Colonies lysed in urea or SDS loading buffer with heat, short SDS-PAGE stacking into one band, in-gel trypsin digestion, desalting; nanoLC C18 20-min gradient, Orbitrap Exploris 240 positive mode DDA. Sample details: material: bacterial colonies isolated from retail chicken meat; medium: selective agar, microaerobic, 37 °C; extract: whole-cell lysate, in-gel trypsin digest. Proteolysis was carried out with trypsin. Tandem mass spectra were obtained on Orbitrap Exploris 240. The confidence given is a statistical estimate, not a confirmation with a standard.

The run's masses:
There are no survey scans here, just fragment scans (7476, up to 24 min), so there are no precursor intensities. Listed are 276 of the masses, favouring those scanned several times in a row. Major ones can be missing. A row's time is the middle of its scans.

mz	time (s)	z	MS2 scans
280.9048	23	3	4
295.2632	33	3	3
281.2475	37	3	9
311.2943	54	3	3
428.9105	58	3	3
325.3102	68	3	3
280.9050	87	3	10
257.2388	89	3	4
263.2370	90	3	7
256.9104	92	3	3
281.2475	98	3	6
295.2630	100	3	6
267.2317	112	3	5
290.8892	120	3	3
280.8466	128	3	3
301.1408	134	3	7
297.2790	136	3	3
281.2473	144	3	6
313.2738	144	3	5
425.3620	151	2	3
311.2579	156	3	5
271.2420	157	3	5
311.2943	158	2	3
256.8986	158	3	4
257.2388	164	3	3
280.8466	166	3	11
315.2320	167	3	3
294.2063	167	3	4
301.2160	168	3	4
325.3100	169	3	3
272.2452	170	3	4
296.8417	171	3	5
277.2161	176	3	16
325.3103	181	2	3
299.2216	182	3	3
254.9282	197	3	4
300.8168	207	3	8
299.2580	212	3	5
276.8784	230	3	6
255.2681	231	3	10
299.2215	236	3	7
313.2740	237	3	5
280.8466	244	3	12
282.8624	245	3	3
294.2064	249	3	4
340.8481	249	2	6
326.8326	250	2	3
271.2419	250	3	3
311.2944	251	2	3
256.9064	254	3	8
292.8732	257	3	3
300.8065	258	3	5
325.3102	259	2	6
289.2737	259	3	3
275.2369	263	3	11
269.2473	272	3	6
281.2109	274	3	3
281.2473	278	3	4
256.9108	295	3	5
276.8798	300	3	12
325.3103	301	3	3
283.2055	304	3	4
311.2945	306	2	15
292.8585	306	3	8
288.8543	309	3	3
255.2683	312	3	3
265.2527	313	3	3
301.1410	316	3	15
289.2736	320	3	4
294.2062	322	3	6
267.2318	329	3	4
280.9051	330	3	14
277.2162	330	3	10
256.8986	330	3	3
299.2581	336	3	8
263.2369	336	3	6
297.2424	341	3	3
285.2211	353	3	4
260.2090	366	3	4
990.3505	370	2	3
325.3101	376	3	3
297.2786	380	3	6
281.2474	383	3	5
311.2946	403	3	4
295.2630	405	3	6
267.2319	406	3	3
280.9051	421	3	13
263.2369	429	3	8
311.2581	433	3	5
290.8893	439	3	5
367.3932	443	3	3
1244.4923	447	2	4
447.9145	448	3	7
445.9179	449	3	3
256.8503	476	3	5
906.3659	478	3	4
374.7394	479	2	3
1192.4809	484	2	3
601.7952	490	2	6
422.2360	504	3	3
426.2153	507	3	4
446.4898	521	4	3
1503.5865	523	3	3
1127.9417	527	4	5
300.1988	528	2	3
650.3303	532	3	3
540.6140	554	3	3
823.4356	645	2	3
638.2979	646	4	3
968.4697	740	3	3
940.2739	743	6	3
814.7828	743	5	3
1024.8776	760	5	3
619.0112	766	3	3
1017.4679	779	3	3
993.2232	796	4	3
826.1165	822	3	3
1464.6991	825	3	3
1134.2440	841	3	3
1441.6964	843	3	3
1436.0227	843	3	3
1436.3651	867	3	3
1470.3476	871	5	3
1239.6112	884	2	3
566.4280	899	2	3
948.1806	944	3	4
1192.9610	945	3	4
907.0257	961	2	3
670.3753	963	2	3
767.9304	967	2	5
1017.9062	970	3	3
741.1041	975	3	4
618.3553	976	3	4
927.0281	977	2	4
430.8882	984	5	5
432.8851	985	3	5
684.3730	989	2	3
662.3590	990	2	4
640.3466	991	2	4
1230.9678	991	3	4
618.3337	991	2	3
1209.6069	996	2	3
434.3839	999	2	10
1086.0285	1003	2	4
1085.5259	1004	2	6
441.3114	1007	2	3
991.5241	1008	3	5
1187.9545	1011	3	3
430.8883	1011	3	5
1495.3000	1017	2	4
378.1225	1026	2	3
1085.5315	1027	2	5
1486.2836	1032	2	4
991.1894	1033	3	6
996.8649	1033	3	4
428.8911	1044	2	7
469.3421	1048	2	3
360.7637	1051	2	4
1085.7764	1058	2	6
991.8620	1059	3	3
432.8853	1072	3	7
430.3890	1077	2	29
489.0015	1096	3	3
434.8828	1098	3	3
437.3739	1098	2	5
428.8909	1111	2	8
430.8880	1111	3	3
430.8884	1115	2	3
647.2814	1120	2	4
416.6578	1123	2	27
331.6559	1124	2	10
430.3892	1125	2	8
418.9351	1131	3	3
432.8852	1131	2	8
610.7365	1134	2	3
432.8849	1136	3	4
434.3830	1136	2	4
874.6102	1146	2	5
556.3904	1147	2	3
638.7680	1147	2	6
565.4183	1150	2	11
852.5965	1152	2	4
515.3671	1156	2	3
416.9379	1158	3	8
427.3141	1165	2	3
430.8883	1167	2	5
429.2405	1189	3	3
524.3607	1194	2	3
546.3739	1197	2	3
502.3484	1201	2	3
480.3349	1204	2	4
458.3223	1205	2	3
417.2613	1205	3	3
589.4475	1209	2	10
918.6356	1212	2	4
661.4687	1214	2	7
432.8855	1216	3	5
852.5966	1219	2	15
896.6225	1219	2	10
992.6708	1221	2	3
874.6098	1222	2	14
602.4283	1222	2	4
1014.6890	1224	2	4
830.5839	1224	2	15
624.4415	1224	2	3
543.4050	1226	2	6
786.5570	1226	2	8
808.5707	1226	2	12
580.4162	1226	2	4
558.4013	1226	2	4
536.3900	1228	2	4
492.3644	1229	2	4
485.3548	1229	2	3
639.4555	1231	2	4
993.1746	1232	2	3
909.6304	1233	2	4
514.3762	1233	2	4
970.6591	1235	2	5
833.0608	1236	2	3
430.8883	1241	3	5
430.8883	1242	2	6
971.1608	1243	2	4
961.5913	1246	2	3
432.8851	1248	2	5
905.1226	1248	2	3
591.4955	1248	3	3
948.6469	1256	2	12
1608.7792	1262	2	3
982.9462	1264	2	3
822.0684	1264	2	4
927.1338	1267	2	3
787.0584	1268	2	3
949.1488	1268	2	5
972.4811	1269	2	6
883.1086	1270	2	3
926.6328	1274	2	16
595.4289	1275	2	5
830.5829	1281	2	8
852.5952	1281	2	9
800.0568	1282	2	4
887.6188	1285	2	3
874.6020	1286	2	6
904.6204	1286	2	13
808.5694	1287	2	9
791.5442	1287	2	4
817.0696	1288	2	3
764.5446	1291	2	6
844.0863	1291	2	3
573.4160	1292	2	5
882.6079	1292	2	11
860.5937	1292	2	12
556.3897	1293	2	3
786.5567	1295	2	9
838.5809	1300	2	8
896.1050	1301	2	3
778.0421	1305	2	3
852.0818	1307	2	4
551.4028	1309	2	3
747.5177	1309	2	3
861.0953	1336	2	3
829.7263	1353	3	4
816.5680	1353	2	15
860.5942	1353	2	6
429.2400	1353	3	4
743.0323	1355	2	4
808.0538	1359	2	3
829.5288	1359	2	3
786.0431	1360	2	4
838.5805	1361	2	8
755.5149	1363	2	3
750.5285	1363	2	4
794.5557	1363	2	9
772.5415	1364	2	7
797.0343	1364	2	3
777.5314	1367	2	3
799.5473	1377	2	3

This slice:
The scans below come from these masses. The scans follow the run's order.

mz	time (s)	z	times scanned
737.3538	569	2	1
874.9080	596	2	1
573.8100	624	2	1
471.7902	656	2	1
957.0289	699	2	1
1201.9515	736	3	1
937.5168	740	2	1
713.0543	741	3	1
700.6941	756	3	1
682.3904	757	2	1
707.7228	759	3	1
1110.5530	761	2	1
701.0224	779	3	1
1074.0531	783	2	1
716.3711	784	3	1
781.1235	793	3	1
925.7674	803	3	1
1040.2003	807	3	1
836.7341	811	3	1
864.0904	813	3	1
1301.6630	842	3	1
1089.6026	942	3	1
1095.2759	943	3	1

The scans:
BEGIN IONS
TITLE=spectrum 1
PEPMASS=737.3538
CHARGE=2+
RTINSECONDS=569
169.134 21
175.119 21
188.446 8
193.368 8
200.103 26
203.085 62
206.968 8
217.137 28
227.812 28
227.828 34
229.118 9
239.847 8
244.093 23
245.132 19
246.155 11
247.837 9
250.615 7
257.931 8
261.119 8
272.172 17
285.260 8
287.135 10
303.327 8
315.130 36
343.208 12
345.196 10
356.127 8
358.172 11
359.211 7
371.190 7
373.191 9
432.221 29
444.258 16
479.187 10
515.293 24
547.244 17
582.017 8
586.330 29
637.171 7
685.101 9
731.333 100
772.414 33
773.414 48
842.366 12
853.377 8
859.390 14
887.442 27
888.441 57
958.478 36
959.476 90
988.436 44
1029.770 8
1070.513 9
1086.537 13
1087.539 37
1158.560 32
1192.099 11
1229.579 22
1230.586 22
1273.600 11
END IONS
Candidate sequences:
* AAGDAQADWAATAPR selected as M+2 | 99%
What each peak is: 959.476 is y9 iso1, 888.441 is y8 iso1, 773.414 is y7 iso1, 1087.539 is y10 iso1, 958.478 is y9, 315.130 is b4, 772.414 is y7, 586.330 is y6, 887.442 is y8, 200.103 is b3, 515.293 is y5, 244.093 is internal AGD, 175.119 is y1, 272.172 is y2, 444.258 is y4, 1086.537 is y10, 343.208 is y3, 287.135 is a4

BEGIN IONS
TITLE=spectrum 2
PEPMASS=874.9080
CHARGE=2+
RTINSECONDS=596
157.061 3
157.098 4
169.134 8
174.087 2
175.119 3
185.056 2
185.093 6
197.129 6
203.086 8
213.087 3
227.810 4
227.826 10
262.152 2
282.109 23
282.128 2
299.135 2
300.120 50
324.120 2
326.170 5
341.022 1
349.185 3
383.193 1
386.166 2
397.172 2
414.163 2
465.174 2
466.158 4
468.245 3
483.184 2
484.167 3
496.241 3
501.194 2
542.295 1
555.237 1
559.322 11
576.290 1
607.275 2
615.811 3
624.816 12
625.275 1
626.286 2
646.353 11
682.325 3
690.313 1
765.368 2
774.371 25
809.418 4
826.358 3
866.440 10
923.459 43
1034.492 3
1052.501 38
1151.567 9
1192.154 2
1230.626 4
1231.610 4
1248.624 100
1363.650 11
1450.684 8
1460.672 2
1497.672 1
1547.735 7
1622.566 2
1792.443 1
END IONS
Candidate sequences:
* SNPSDPVEGGYSPLSSR | 99%
What each peak is: 1248.624 is y12, 300.120 is internal PSD, 923.459 is y9, 1052.501 is y10, 774.371 is y15 2+, 282.109 is b3-NH3, 624.816 is y12 2+, 1363.650 is y13, 646.353 is y6, 559.322 is y5, 866.440 is y8, 1151.567 is y11, 1450.684 is y14, 169.134 is internal PV-CO, 1547.735 is y15, 185.093 is internal PS, 197.129 is internal PV, 326.170 is internal PVE, 809.418 is y7, 157.098 is internal PS-CO, 496.241 is internal PSDPV, 1034.492 is y10-H2O, 484.167 is b5-NH3, 682.325 is y13 2+, 349.185 is y3, 615.811 is y12-H2O 2+, 826.358 is b8, 175.119 is y1, 213.087 is internal DP, 501.194 is b5, 765.368 is y15-H2O 2+, 483.184 is b5-H2O, 397.172 is internal PSDP, 386.166 is b4, 185.056 is b2-NH3, 299.135 is b3, 414.163 is internal NPSD, 262.152 is y2, 174.087 is a2, 542.295 is y5-NH3, 383.193 is internal PVEG, 576.290 is y11 2+

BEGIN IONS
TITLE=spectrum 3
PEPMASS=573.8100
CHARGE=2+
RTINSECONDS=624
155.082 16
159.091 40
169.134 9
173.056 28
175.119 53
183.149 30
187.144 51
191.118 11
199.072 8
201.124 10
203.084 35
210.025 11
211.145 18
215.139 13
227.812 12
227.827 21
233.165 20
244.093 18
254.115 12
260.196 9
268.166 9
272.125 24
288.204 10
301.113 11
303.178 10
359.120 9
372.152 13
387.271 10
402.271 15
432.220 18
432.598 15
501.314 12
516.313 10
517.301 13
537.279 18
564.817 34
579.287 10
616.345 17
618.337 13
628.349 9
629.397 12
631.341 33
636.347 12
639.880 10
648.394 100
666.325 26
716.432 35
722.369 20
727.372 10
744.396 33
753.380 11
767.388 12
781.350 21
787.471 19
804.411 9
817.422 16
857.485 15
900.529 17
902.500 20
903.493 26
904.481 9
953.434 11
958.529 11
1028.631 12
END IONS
Candidate sequences:
* STTLQDLVNR | 90%
What each peak is: 175.119 is y1, 744.396 is y6, 272.125 is b3-H2O, 616.345 is y5, 857.485 is y7, 501.314 is y4, 958.529 is y8, 727.372 is y6-NH3

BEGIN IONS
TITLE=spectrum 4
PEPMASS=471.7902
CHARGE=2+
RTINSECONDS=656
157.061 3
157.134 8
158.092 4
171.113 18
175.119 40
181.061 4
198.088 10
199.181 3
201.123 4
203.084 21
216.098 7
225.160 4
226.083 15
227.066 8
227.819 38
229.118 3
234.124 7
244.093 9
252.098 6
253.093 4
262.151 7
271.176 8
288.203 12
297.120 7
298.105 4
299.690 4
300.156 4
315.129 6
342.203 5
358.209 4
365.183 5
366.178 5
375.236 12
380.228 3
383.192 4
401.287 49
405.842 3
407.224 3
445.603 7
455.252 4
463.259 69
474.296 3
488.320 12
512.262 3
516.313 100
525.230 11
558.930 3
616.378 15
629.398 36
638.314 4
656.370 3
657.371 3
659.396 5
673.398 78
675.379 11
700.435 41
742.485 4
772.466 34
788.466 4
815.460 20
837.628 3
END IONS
Candidate sequences:
* GLVGQILSR | 99%
What each peak is: 673.398 is y6, 175.119 is y1, 772.466 is y7, 171.113 is b2, 616.378 is y5, 375.236 is y3, 488.320 is y4, 262.151 is y2, 299.690 is y5-H2O 2+, 158.092 is y1-NH3, 358.209 is y3-NH3, 656.370 is y6-NH3

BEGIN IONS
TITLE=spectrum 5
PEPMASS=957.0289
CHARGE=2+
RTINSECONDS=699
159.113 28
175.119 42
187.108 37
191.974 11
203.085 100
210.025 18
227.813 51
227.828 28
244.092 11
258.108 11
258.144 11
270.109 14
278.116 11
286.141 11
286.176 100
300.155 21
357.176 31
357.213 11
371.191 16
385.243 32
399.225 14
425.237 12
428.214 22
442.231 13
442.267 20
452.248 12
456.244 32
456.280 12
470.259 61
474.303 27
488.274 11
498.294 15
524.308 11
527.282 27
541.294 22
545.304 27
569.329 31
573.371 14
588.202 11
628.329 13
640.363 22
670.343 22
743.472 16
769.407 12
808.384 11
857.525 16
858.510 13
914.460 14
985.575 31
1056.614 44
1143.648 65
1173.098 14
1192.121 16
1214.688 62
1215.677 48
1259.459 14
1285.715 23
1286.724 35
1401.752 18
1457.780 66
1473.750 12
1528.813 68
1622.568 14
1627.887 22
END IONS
Candidate sequences:
* SVVVAGDAASAQNGLVSVLR | 99%
What each peak is: 286.176 is b3, 1528.813 is y16, 1457.780 is y15, 1143.648 is y11, 1214.688 is y12, 1056.614 is y10, 175.119 is y1, 187.108 is b2, 1286.724 is y13 iso1, 385.243 is b4, 985.575 is y9, 159.113 is a2, 474.303 is y4, 1285.715 is y13, 1627.887 is y17, 743.472 is y7, 857.525 is y8, 573.371 is y5, 628.329 is b7, 456.280 is b5, 244.092 is internal AGD, 258.108 is internal DAA, 357.213 is internal GLVS

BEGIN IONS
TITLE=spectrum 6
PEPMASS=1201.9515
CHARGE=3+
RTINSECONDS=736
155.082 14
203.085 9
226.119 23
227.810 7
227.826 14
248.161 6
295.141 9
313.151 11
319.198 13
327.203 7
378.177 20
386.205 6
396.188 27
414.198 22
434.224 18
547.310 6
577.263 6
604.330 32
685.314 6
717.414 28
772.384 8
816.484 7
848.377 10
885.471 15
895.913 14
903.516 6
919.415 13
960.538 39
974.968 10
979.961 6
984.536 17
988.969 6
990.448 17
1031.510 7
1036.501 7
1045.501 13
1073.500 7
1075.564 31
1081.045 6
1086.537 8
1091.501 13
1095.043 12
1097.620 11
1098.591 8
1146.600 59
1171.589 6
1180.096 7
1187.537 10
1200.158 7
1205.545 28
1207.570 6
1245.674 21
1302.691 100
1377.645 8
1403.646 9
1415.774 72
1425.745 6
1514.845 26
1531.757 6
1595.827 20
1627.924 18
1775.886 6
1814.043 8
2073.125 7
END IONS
Candidate sequences:
* PGASTPSSYAATNPTKSGDSVLVLGVADGSVLGLDATK | 99%
What each peak is: 1302.691 is y14, 1415.774 is y15, 1146.600 is y12, 960.538 is y10, 604.330 is y6, 1075.564 is y11, 1205.545 is b13, 717.414 is y7, 396.188 is b5-H2O, 1514.845 is y16, 226.119 is b3, 414.198 is b5, 1245.674 is y13, 1595.827 is y33 2+, 1627.924 is y17, 434.224 is y4, 984.536 is y21-H2O 2+, 990.448 is b11, 155.082 is b2, 895.913 is b19 2+, 1091.501 is b12, 919.415 is b10, 1045.501 is b22 2+, 319.198 is y3, 1095.043 is b23 2+, 313.151 is b4, 1187.537 is b13-H2O, 848.377 is b9, 295.141 is b4-H2O, 1403.646 is b15, 1814.043 is y19, 1036.501 is b22-H2O 2+, 1073.500 is b12-H2O, 1200.158 is y25 2+, 2073.125 is y22, 816.484 is y8, 327.203 is internal PTK, 1180.096 is b25 2+, 248.161 is y2, 685.314 is b8, 577.263 is internal PSSYAA, 547.310 is y5, 903.516 is y9, 979.961 is b21-H2O 2+, 988.969 is b21 2+, 1171.589 is b25-NH3 2+, 386.205 is a5

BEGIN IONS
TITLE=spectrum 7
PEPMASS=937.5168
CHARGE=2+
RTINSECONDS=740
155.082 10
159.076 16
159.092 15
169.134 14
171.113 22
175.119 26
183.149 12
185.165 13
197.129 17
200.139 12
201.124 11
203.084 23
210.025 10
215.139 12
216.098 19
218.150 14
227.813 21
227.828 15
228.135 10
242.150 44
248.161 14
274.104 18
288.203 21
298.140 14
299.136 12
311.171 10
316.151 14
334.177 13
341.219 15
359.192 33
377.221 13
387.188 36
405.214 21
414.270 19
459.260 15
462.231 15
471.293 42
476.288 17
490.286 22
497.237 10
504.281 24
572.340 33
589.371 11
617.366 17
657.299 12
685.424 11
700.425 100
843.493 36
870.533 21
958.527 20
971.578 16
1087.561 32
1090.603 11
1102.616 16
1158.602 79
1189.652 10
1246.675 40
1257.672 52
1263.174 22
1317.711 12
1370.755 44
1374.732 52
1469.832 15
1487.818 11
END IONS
Candidate sequences:
* GLAYVLVAEDGTLTGPVAK | 99%
What each peak is: 1158.602 is y12, 1257.672 is y13, 1370.755 is y14, 242.150 is b3, 471.293 is y5, 843.493 is y9, 572.340 is y6, 1087.561 is y11, 504.281 is b5, 171.113 is b2, 405.214 is b4, 958.527 is y10, 414.270 is y4, 274.104 is internal DGT, 617.366 is b6, 476.288 is a5, 1469.832 is y15, 218.150 is y2, 334.177 is internal AYV, 377.221 is a4, 200.139 is y2-H2O, 201.124 is y2-NH3, 685.424 is y7, 589.371 is a6
Probable second peptide in the scan: LSDALGAGSMTGLPIIETK/2 at m/z 937.50, with 248.161 is y2, 316.151 is b3, 387.188 is b4, 490.286 is y4, 700.425 is y6, 870.533 is y8, 971.578 is y9, 1102.616 is y10, 1189.652 is y11, 1246.675 is y12, 1317.711 is y13, 1374.732 is y14, 1487.818 is y15

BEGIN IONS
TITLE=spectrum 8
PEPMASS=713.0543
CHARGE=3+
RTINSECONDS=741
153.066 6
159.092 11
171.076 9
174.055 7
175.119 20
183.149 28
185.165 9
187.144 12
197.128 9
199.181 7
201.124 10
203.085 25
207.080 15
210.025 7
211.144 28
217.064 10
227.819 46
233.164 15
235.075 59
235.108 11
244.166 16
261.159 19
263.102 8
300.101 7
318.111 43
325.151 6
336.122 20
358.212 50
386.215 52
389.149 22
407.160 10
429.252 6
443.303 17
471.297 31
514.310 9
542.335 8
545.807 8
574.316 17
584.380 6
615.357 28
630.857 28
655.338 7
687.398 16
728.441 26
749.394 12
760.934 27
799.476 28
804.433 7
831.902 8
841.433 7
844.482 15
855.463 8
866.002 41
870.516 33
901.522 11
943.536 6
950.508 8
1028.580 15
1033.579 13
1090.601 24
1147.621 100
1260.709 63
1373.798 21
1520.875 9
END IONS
Candidate sequences:
* M(+15.99)STAPIFILGGYAALTKPGGR | 99%
What each peak is: 1147.621 is y12, 1260.709 is y13, 235.075 is b2, 386.215 is y4, 358.212 is internal PIF, 318.111 is b3-H2O, 866.002 is y17 2+, 870.516 is y9, 471.297 is internal PIFI, 630.857 is y13 2+, 211.144 is internal PI, 183.149 is internal PI-CO, 615.357 is y6, 799.476 is y8, 760.934 is y15 2+, 728.441 is y7, 1090.601 is y11, 389.149 is b4-H2O, 1373.798 is y14, 175.119 is y1, 336.122 is b3, 261.159 is internal IF, 574.316 is y12 2+, 687.398 is y14 2+, 233.164 is internal IF-CO, 207.080 is a2, 1033.579 is y10, 235.108 is internal YA, 901.522 is y18 2+, 407.160 is b4, 217.064 is b2-H2O, 514.310 is y5, 171.076 is b2-CH4SO, 545.807 is y11 2+, 429.252 is internal APIF, 943.536 is y19-NH3 2+, 584.380 is internal PIFIL

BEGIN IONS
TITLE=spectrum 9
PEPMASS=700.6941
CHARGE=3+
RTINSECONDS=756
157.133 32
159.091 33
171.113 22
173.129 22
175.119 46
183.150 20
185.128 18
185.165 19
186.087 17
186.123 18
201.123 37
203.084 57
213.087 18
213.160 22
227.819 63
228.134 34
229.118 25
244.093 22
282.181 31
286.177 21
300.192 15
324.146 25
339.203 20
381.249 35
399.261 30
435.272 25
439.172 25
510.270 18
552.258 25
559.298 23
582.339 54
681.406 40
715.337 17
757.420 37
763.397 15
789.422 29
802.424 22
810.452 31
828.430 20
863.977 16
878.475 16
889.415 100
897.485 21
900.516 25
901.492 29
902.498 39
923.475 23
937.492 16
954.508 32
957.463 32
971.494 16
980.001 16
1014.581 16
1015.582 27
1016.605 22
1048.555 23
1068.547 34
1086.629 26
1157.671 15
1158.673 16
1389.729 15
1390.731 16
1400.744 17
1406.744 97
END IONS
Candidate sequences:
* AALDWHPLQNGSEVFFLR | 99%
What each peak is: 1406.744 is y12, 582.339 is y4, 175.119 is y1, 681.406 is y5, 1068.547 is y9, 159.091 is imm(W), 954.508 is y8, 810.452 is y6, 552.258 is internal LDWH, 435.272 is y3, 439.172 is internal DWH, 897.485 is y7, 339.203 is internal PLQ, 510.270 is internal PLQNG, 1390.731 is y12-NH3 iso1, 1389.729 is y12-NH3, 763.397 is y13-H2O 2+

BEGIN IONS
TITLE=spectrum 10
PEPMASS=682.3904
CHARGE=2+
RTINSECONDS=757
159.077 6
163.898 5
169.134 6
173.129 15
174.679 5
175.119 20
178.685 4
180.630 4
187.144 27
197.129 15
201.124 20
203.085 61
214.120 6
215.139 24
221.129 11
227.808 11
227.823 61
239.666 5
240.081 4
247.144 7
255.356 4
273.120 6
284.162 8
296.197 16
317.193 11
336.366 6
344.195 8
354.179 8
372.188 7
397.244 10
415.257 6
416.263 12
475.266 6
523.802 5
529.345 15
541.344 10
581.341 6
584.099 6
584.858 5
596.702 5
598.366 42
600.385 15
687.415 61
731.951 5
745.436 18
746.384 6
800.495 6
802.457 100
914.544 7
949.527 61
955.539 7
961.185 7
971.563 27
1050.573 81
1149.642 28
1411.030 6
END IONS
Candidate sequences:
* LTVTFGFGPGLVR | 99%
What each peak is: 802.457 is y8, 1050.573 is y10, 949.527 is y9, 598.366 is y6, 1149.642 is y11, 187.144 is a2, 215.139 is b2, 201.124 is internal TV, 175.119 is y1, 745.436 is y7, 296.197 is b3-H2O, 173.129 is internal TV-CO, 197.129 is b2-H2O, 541.344 is y5, 397.244 is b4-H2O, 581.341 is y6-NH3, 475.266 is y9 2+, 415.257 is b4

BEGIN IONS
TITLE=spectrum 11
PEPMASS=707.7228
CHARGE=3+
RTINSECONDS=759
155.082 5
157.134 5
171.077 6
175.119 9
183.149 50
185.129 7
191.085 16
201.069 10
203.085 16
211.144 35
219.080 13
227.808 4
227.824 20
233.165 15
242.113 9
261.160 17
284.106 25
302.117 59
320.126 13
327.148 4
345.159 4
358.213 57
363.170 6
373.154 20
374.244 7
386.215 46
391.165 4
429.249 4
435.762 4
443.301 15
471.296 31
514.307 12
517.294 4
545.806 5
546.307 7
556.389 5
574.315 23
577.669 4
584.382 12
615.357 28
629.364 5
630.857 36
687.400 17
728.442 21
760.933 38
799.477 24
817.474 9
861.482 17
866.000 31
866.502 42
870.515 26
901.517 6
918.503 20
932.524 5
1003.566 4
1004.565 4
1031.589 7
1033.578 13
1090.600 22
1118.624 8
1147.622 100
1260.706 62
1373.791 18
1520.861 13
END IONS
Relative to scan 8, the neutral mass is about 15.99 Da lighter. Shared peaks include that scan's y12 2+, y13, y13 2+, y14, y14 2+, y15 2+, y17 2+ and y18 2+. Moved by the same mass: that scan's b2 to 219.080, b3 to 320.126, b4 to 391.165.
Candidate sequences:
* MSTAPIFILGGYAALTKPGGR | 99%
What each peak is: 1147.622 is y12, 1260.706 is y13, 302.117 is b3-H2O, 358.213 is internal PIF, 183.149 is internal PI-CO, 386.215 is y4, 866.502 is y17 2+ iso1, 760.933 is y15 2+, 630.857 is y13 2+, 211.144 is internal PI, 866.000 is y17 2+, 471.296 is internal PIFI, 615.357 is y6, 870.515 is y9, 799.477 is y8, 574.315 is y12 2+, 1090.600 is y11, 728.442 is y7, 373.154 is b4-H2O, 1373.791 is y14, 687.400 is y14 2+, 261.160 is internal IF, 191.085 is a2, 233.165 is internal IF-CO, 219.080 is b2, 320.126 is b3, 1520.861 is y15, 1033.578 is y10, 584.382 is internal PIFIL, 514.307 is y5, 201.069 is b2-H2O, 175.119 is y1, 817.474 is y16 2+, 374.244 is internal IFI, 901.517 is y18 2+, 363.170 is a4, 155.082 is internal PG, 545.806 is y11 2+, 391.165 is b4, 435.762 is y9 2+, 517.294 is y10 2+, 429.249 is internal APIF
Probable second peptide in the scan: ALLSLGPEALIYR/2 at m/z 708.42, with 185.129 is b2, 861.482 is y7, 918.503 is y8, 1031.589 is y9, 1118.624 is y10

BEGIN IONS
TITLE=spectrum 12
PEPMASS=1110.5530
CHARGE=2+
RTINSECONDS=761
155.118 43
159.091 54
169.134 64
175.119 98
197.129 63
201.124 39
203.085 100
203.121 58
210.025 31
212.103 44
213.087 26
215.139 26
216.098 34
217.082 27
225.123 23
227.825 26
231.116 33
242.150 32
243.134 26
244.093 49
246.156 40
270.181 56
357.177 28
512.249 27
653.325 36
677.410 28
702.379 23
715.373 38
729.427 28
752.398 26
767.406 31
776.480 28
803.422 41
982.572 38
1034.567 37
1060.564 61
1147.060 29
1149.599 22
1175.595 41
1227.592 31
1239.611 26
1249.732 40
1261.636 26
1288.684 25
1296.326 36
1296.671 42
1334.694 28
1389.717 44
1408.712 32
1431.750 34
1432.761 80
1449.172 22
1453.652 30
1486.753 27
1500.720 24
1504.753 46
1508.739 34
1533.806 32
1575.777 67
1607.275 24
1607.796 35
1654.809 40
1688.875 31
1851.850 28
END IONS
Candidate sequences:
* TSTNQLADTLDSAVTAVDIER | 99%
What each peak is: 175.119 is y1, 1575.777 is y15, 1060.564 is y10, 1504.753 is y14, 1389.717 is y13, 1175.595 is y11, 803.422 is y7, 1688.875 is y16, 1486.753 is y14-H2O, 1288.684 is y12, 1500.720 is b15-H2O, 702.379 is y6

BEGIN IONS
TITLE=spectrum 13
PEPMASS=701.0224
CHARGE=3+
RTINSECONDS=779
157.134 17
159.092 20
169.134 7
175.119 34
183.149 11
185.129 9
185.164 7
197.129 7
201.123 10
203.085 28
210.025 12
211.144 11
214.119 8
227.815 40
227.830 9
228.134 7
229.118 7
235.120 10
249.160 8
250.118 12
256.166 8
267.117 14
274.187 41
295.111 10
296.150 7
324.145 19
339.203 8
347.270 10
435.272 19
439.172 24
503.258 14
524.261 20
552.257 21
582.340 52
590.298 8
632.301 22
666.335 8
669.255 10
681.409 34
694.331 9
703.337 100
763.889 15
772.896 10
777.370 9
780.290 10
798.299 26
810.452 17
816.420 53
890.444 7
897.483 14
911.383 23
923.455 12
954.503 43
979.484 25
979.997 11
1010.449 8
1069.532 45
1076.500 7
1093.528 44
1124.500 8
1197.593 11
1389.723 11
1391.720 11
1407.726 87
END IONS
Compared with scan 9, this peptide measures about 0.98 Da heavier. The peaks in common include that scan's y1, y3, y4, y5, y6, y7 and y8. Shifted by that mass: that scan's y9 to 1069.532, y12 to 1407.726.
Candidate sequences:
* AALDWHPLQN(+0.98)GSEVFFLR | 99%
What each peak is: 1407.726 is y12, 582.340 is y4, 1069.532 is y9, 954.503 is y8, 175.119 is y1, 681.409 is y5, 439.172 is internal DWH, 552.257 is internal LDWH, 159.092 is imm(W), 435.272 is y3, 810.452 is y6, 763.889 is y13-H2O 2+, 897.483 is y7, 923.455 is y15 2+, 1197.593 is y10, 1389.723 is y12-H2O, 979.997 is y16 2+, 772.896 is y13 2+, 694.331 is b6, 256.166 is b3, 339.203 is internal PLQ, 590.298 is y10-H2O 2+, 666.335 is a6

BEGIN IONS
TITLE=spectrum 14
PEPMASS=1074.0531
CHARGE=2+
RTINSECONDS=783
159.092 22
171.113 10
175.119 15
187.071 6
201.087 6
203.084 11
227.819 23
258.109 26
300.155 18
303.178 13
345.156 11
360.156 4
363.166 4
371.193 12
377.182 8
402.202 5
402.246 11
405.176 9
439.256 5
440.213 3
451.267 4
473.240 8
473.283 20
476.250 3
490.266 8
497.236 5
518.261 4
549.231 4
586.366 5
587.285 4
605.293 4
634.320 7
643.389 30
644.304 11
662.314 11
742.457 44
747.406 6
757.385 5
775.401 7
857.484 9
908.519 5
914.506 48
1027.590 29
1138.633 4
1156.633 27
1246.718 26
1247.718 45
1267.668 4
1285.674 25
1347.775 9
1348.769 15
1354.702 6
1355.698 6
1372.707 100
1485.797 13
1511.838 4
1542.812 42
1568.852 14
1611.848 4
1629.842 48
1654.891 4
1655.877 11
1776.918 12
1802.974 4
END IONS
Candidate sequences:
* IGEAFSGISEELGDVGLAVQR | 99%
What each peak is: 1372.707 is y13, 914.506 is y9, 1629.842 is y16, 742.457 is y7, 1542.812 is y15, 643.389 is y6, 1027.590 is y10, 1156.633 is y11, 258.109 is internal GEA, 1285.674 is y12, 473.283 is y4, 300.155 is b3, 175.119 is y1, 303.178 is y2, 1485.797 is y14, 371.193 is b4, 1776.918 is y17, 402.246 is y3, 644.304 is b7-H2O, 662.314 is b7, 171.113 is b2, 405.176 is internal GEAF, 857.484 is y8, 490.266 is a5, 634.320 is a7, 775.401 is b8, 1355.698 is y13-H2O iso1, 187.071 is internal GE, 1354.702 is y13-H2O, 747.406 is a8, 201.087 is internal EA, 586.366 is y5, 757.385 is b8-H2O, 587.285 is b6-H2O, 1267.668 is y12-H2O, 518.261 is b5, 363.166 is internal AFSG, 605.293 is b6

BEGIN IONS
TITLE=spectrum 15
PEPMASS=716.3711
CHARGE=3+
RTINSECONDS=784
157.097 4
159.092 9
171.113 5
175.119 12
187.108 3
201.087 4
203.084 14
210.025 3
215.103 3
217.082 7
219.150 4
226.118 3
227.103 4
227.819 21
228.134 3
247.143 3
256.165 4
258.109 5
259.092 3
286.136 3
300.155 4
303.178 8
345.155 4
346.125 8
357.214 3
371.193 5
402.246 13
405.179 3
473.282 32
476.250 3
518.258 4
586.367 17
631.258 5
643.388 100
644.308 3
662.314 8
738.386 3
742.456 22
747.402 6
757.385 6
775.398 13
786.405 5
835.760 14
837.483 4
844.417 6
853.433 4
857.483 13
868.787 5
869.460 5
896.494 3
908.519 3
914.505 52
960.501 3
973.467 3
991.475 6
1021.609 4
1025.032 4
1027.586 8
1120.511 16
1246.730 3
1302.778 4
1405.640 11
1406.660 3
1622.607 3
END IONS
The same neutral mass as scan 14, at another charge and at about the same time. The peaks in common include scan 14's y3, y4, y5, y6, y7, y8, y9 and y10.
Candidate sequences:
* IGEAFSGISEELGDVGLAVQR | 99%
What each peak is: 643.388 is y6, 914.505 is y9, 473.282 is y4, 742.456 is y7, 586.367 is y5, 1120.511 is b11, 402.246 is y3, 857.483 is y8, 775.398 is b8, 175.119 is y1, 1405.640 is b14, 1027.586 is y10, 662.314 is b7, 303.178 is y2, 346.125 is internal SEE, 217.082 is internal SE, 844.417 is b9-H2O, 757.385 is b8-H2O, 991.475 is b10, 747.402 is a8, 171.113 is b2, 258.109 is internal GEA, 371.193 is b4, 157.097 is internal VG, 300.155 is b3, 201.087 is internal EA, 518.258 is b5, 228.134 is internal VQ, 896.494 is y9-H2O, 644.308 is b7-H2O, 973.467 is b10-H2O, 259.092 is internal EE, 215.103 is internal DV, 405.179 is internal GEAF, 187.108 is internal DV-CO

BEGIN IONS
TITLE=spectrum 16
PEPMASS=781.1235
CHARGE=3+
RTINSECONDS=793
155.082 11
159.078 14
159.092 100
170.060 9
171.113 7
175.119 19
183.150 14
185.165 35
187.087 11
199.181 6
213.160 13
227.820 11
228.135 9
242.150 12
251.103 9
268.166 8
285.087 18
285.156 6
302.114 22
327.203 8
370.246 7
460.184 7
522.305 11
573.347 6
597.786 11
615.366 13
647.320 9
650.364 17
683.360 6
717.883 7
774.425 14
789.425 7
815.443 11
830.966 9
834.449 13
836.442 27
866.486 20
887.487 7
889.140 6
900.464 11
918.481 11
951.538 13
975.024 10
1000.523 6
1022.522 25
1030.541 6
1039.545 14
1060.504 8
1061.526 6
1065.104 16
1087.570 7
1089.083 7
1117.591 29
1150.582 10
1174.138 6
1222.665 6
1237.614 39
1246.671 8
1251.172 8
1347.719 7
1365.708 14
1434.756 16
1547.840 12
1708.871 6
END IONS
Candidate sequences:
* VLGGLGIAILSTSSGLLTDRQAAK | 90%
What each peak is: 185.165 is a2, 866.486 is y17 2+, 1065.104 is y22 2+, 1434.756 is y14, 774.425 is y15 2+, 951.538 is y19 2+, 213.160 is b2, 242.150 is internal GIA, 1547.840 is y15, 830.966 is y16 2+, 228.135 is internal LGG, 327.203 is b4, 1246.671 is y12, 717.883 is y14 2+, 1347.719 is y13, 789.425 is y7, 573.347 is y5, 285.156 is internal GGLG
Probable second peptide in the scan: SAWDYGPLGVELKDNIKSQWWQTFVR/4 at m/z 781.65, with 159.078 is b2, 175.119 is y1, 460.184 is b4, 522.305 is y4, 650.364 is y5, 836.442 is y6, 1022.522 is y7, 1150.582 is y8, 1237.614 is y9, 1365.708 is y10

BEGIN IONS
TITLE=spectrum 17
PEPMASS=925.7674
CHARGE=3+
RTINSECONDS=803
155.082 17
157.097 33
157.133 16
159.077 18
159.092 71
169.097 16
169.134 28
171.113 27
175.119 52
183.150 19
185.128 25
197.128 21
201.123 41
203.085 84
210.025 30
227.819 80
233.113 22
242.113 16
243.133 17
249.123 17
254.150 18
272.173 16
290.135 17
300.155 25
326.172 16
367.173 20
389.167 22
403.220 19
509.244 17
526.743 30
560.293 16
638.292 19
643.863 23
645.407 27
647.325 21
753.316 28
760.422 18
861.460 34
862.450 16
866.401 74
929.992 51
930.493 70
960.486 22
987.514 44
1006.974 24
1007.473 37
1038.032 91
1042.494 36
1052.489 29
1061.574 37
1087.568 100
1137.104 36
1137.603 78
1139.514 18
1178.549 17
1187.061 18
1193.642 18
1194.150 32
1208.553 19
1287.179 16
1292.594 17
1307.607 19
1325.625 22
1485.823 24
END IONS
Candidate sequences:
* TQHAAEDLWSSVENTSKQAMSALGVD | 99%
What each peak is: 866.401 is b8, 159.092 is imm(W), 1007.473 is b18 2+ iso1, 1042.494 is b19 2+, 526.743 is b9 2+, 1052.489 is b9, 753.316 is b7, 1006.974 is b18 2+, 233.113 is y2, 1325.625 is b12, 367.173 is b3, 1307.607 is b12-H2O, 403.220 is y4, 1208.553 is b11-H2O, 638.292 is b6, 1187.061 is b22 2+, 1139.514 is b10, 1178.549 is b22-NH3 2+, 290.135 is y3, 509.244 is b5

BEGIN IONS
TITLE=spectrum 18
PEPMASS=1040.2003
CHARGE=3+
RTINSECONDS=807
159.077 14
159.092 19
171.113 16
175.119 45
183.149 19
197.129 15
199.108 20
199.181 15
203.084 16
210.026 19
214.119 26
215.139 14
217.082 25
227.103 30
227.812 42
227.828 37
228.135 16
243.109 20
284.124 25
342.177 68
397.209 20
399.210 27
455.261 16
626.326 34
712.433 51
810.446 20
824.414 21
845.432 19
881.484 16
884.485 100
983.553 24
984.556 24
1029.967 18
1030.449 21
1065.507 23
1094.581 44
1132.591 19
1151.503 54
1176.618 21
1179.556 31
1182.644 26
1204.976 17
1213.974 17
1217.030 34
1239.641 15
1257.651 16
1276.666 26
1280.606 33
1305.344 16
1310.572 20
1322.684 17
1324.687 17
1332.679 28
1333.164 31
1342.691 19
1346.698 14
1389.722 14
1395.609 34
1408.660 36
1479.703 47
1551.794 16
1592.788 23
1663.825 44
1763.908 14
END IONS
Candidate sequences:
* VNQIGTLTETLDAVALAQTNGYTTMISHR | 90%
What each peak is: 342.177 is b3, 1479.703 is y13, 175.119 is y1, 1663.825 is y15, 1408.660 is y12, 1280.606 is y11, 1179.556 is y10, 1332.679 is y25 2+, 399.210 is y3, 214.119 is b2, 1592.788 is y14, 1065.507 is y9, 845.432 is y7, 455.261 is b4

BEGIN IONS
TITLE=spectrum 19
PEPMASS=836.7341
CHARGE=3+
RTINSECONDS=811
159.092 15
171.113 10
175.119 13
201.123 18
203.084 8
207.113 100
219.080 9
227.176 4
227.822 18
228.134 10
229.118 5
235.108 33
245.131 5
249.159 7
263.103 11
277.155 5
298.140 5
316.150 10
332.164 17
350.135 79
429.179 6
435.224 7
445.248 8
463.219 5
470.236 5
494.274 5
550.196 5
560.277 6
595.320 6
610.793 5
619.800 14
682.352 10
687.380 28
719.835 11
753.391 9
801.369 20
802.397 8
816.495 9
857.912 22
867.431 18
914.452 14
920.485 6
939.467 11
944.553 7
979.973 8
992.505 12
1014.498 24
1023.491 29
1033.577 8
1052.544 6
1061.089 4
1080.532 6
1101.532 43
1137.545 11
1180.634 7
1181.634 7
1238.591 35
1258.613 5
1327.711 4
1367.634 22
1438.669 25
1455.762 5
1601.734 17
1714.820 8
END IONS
Candidate sequences:
* SFDISMILYAEHSFNASTFTAR | 99%
What each peak is: 207.113 is a2, 350.135 is b3, 1101.532 is y10, 1238.591 is y11, 235.108 is b2, 1023.491 is y18 2+, 1438.669 is y13, 1014.498 is y9, 1367.634 is y12, 857.912 is y15 2+, 801.369 is y14 2+, 201.123 is internal IS, 867.431 is y8, 332.164 is internal ISM, 1601.734 is y14, 619.800 is y11 2+, 914.452 is y16 2+, 175.119 is y1, 1137.545 is y20 2+, 719.835 is y13 2+, 263.103 is internal FD, 316.150 is internal DIS, 682.352 is y6, 219.080 is internal SM, 753.391 is y7, 1714.820 is y15, 979.973 is y17 2+, 445.248 is internal ISMI, 249.159 is internal LY-CO, 435.224 is a4, 595.320 is y5, 298.140 is internal DIS-H2O, 277.155 is internal LY, 610.793 is y11-H2O 2+, 494.274 is y4, 245.131 is internal MI, 463.219 is b4, 229.118 is internal DI, 227.176 is internal IL

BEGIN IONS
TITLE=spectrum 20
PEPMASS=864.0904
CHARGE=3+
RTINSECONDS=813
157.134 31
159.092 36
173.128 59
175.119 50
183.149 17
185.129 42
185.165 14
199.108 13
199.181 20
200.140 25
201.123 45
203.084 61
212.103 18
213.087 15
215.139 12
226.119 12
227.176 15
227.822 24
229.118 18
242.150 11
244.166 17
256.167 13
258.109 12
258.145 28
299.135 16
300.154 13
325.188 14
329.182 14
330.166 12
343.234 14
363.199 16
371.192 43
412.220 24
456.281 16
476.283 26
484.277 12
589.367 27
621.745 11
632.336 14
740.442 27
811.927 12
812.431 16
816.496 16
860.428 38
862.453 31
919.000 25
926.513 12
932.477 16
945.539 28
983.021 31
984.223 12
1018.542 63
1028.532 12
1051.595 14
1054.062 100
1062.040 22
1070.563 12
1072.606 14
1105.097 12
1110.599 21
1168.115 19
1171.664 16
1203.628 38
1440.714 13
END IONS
Candidate sequences:
* SPNIIFPDSDDEDTVEQVLLSTR | 90%
What each peak is: 175.119 is y1, 945.539 is y8, 589.367 is y5, 476.283 is y4, 412.220 is b4, 363.199 is y3, 816.496 is y7, 299.135 is b3

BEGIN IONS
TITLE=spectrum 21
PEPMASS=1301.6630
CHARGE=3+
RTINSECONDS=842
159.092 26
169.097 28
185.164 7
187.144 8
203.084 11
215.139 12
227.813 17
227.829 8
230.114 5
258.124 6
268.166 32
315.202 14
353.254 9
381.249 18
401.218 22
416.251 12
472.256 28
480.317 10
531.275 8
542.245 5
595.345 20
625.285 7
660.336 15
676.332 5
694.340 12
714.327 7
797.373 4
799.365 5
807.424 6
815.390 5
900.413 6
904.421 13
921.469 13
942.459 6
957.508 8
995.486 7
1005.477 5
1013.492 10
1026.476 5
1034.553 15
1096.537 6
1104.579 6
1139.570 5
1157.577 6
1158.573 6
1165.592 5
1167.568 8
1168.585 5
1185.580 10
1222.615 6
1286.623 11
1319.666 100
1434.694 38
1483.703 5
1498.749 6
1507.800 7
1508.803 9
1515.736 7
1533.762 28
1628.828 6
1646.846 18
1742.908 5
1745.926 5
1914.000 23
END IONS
Candidate sequences:
* TLWAPDDTITATTQIEGSAPAVIVDPGM(+15.99)LNLYDTPAK selected as M+1 | 90%
What each peak is: 268.166 is internal PAV, 472.256 is b4, 159.092 is imm(W), 401.218 is b3, 595.345 is internal PAVIVD, 381.249 is internal PAVI, 1034.553 is y9, 315.202 is y3, 921.469 is y8, 215.139 is b2, 416.251 is y4, 694.340 is y6, 1286.623 is b12, 1013.492 is b9, 480.317 is internal PAVIV, 1185.580 is b11, 531.275 is y5, 1167.568 is b11-H2O, 187.144 is a2, 1515.736 is b14, 995.486 is b9-H2O, 900.413 is b8, 807.424 is y7, 1158.573 is a11 iso1, 1157.577 is a11, 1096.537 is b10-H2O, 1628.828 is b15, 676.332 is y6-H2O, 542.245 is internal PDDTI, 799.365 is b7

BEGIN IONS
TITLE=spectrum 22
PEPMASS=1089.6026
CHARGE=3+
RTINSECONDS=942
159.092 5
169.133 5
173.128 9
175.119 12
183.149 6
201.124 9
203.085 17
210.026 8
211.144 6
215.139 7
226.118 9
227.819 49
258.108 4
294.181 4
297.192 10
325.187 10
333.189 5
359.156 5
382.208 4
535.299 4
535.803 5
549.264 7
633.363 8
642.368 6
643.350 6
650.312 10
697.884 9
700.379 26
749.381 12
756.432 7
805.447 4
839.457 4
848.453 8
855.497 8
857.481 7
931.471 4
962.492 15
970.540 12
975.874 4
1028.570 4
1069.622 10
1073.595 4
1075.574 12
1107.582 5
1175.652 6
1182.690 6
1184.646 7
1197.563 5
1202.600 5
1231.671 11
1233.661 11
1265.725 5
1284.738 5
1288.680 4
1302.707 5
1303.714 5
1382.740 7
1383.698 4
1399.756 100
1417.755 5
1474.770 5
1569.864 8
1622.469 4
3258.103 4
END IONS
Candidate sequences:
* LTPLTSLMLVDVLTEAGLPAGVLNVVTSESAR | 99%
What each peak is: 1399.756 is y14, 700.379 is y14 2+, 962.492 is y9, 749.381 is y7, 1075.574 is y10, 175.119 is y1, 1231.671 is y12, 325.187 is internal PAGV, 650.312 is y6, 201.124 is internal SL, 226.118 is internal PAG, 173.128 is internal SL-CO, 1569.864 is y16, 848.453 is y8, 1382.740 is y14-NH3, 549.264 is y5, 857.481 is b8, 215.139 is b2, 183.149 is internal PL-CO, 211.144 is internal PL, 643.350 is internal PLTSLM, 333.189 is y3, 1303.714 is y13 iso1, 1265.725 is b12-H2O, 359.156 is internal TEAG, 1302.707 is y13, 258.108 is internal EAG, 294.181 is b3-H2O

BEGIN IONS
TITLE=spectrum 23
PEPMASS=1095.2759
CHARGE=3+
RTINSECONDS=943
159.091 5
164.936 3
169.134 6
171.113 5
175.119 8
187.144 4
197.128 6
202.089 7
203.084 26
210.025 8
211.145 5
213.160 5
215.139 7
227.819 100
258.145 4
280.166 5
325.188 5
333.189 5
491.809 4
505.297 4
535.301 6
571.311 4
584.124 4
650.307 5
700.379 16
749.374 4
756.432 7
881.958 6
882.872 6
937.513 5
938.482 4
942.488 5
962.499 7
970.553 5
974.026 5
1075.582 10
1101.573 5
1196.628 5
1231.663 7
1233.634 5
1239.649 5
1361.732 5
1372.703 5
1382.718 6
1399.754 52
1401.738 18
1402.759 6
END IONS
Candidate sequences:
* LTPLTSLM(+15.99)LVDVLTEAGLPAGVLNVVTSESAR selected as M+1 | 90%
What each peak is: 1399.754 is y14, 700.379 is y14 2+, 1075.582 is y10, 175.119 is y1, 215.139 is b2, 962.499 is y9, 1231.663 is y12, 197.128 is b2-H2O, 1382.718 is y14-NH3, 650.307 is y6, 333.189 is y3, 325.188 is internal PAGV, 749.374 is y7, 187.144 is a2

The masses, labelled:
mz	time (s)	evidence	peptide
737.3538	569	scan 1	AAGDAQADWAATAPR selected as M+2
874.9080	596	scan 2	SNPSDPVEGGYSPLSSR
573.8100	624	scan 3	STTLQDLVNR
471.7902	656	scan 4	GLVGQILSR
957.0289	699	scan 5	SVVVAGDAASAQNGLVSVLR
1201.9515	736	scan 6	PGASTPSSYAATNPTKSGDSVLVLGVADGSVLGLDATK
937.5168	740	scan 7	GLAYVLVAEDGTLTGPVAK
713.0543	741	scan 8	M(+15.99)STAPIFILGGYAALTKPGGR
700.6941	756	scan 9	AALDWHPLQNGSEVFFLR
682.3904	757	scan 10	LTVTFGFGPGLVR
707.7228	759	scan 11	MSTAPIFILGGYAALTKPGGR
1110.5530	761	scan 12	TSTNQLADTLDSAVTAVDIER
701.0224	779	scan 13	AALDWHPLQN(+0.98)GSEVFFLR
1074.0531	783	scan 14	IGEAFSGISEELGDVGLAVQR
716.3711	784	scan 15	IGEAFSGISEELGDVGLAVQR
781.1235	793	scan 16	VLGGLGIAILSTSSGLLTDRQAAK
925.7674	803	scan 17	TQHAAEDLWSSVENTSKQAMSALGVD
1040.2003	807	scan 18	VNQIGTLTETLDAVALAQTNGYTTMISHR
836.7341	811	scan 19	SFDISMILYAEHSFNASTFTAR
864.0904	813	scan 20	SPNIIFPDSDDEDTVEQVLLSTR
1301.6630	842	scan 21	TLWAPDDTITATTQIEGSAPAVIVDPGM(+15.99)LNLYDTPAK selected as M+1
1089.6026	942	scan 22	LTPLTSLMLVDVLTEAGLPAGVLNVVTSESAR
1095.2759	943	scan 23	LTPLTSLM(+15.99)LVDVLTEAGLPAGVLNVVTSESAR selected as M+1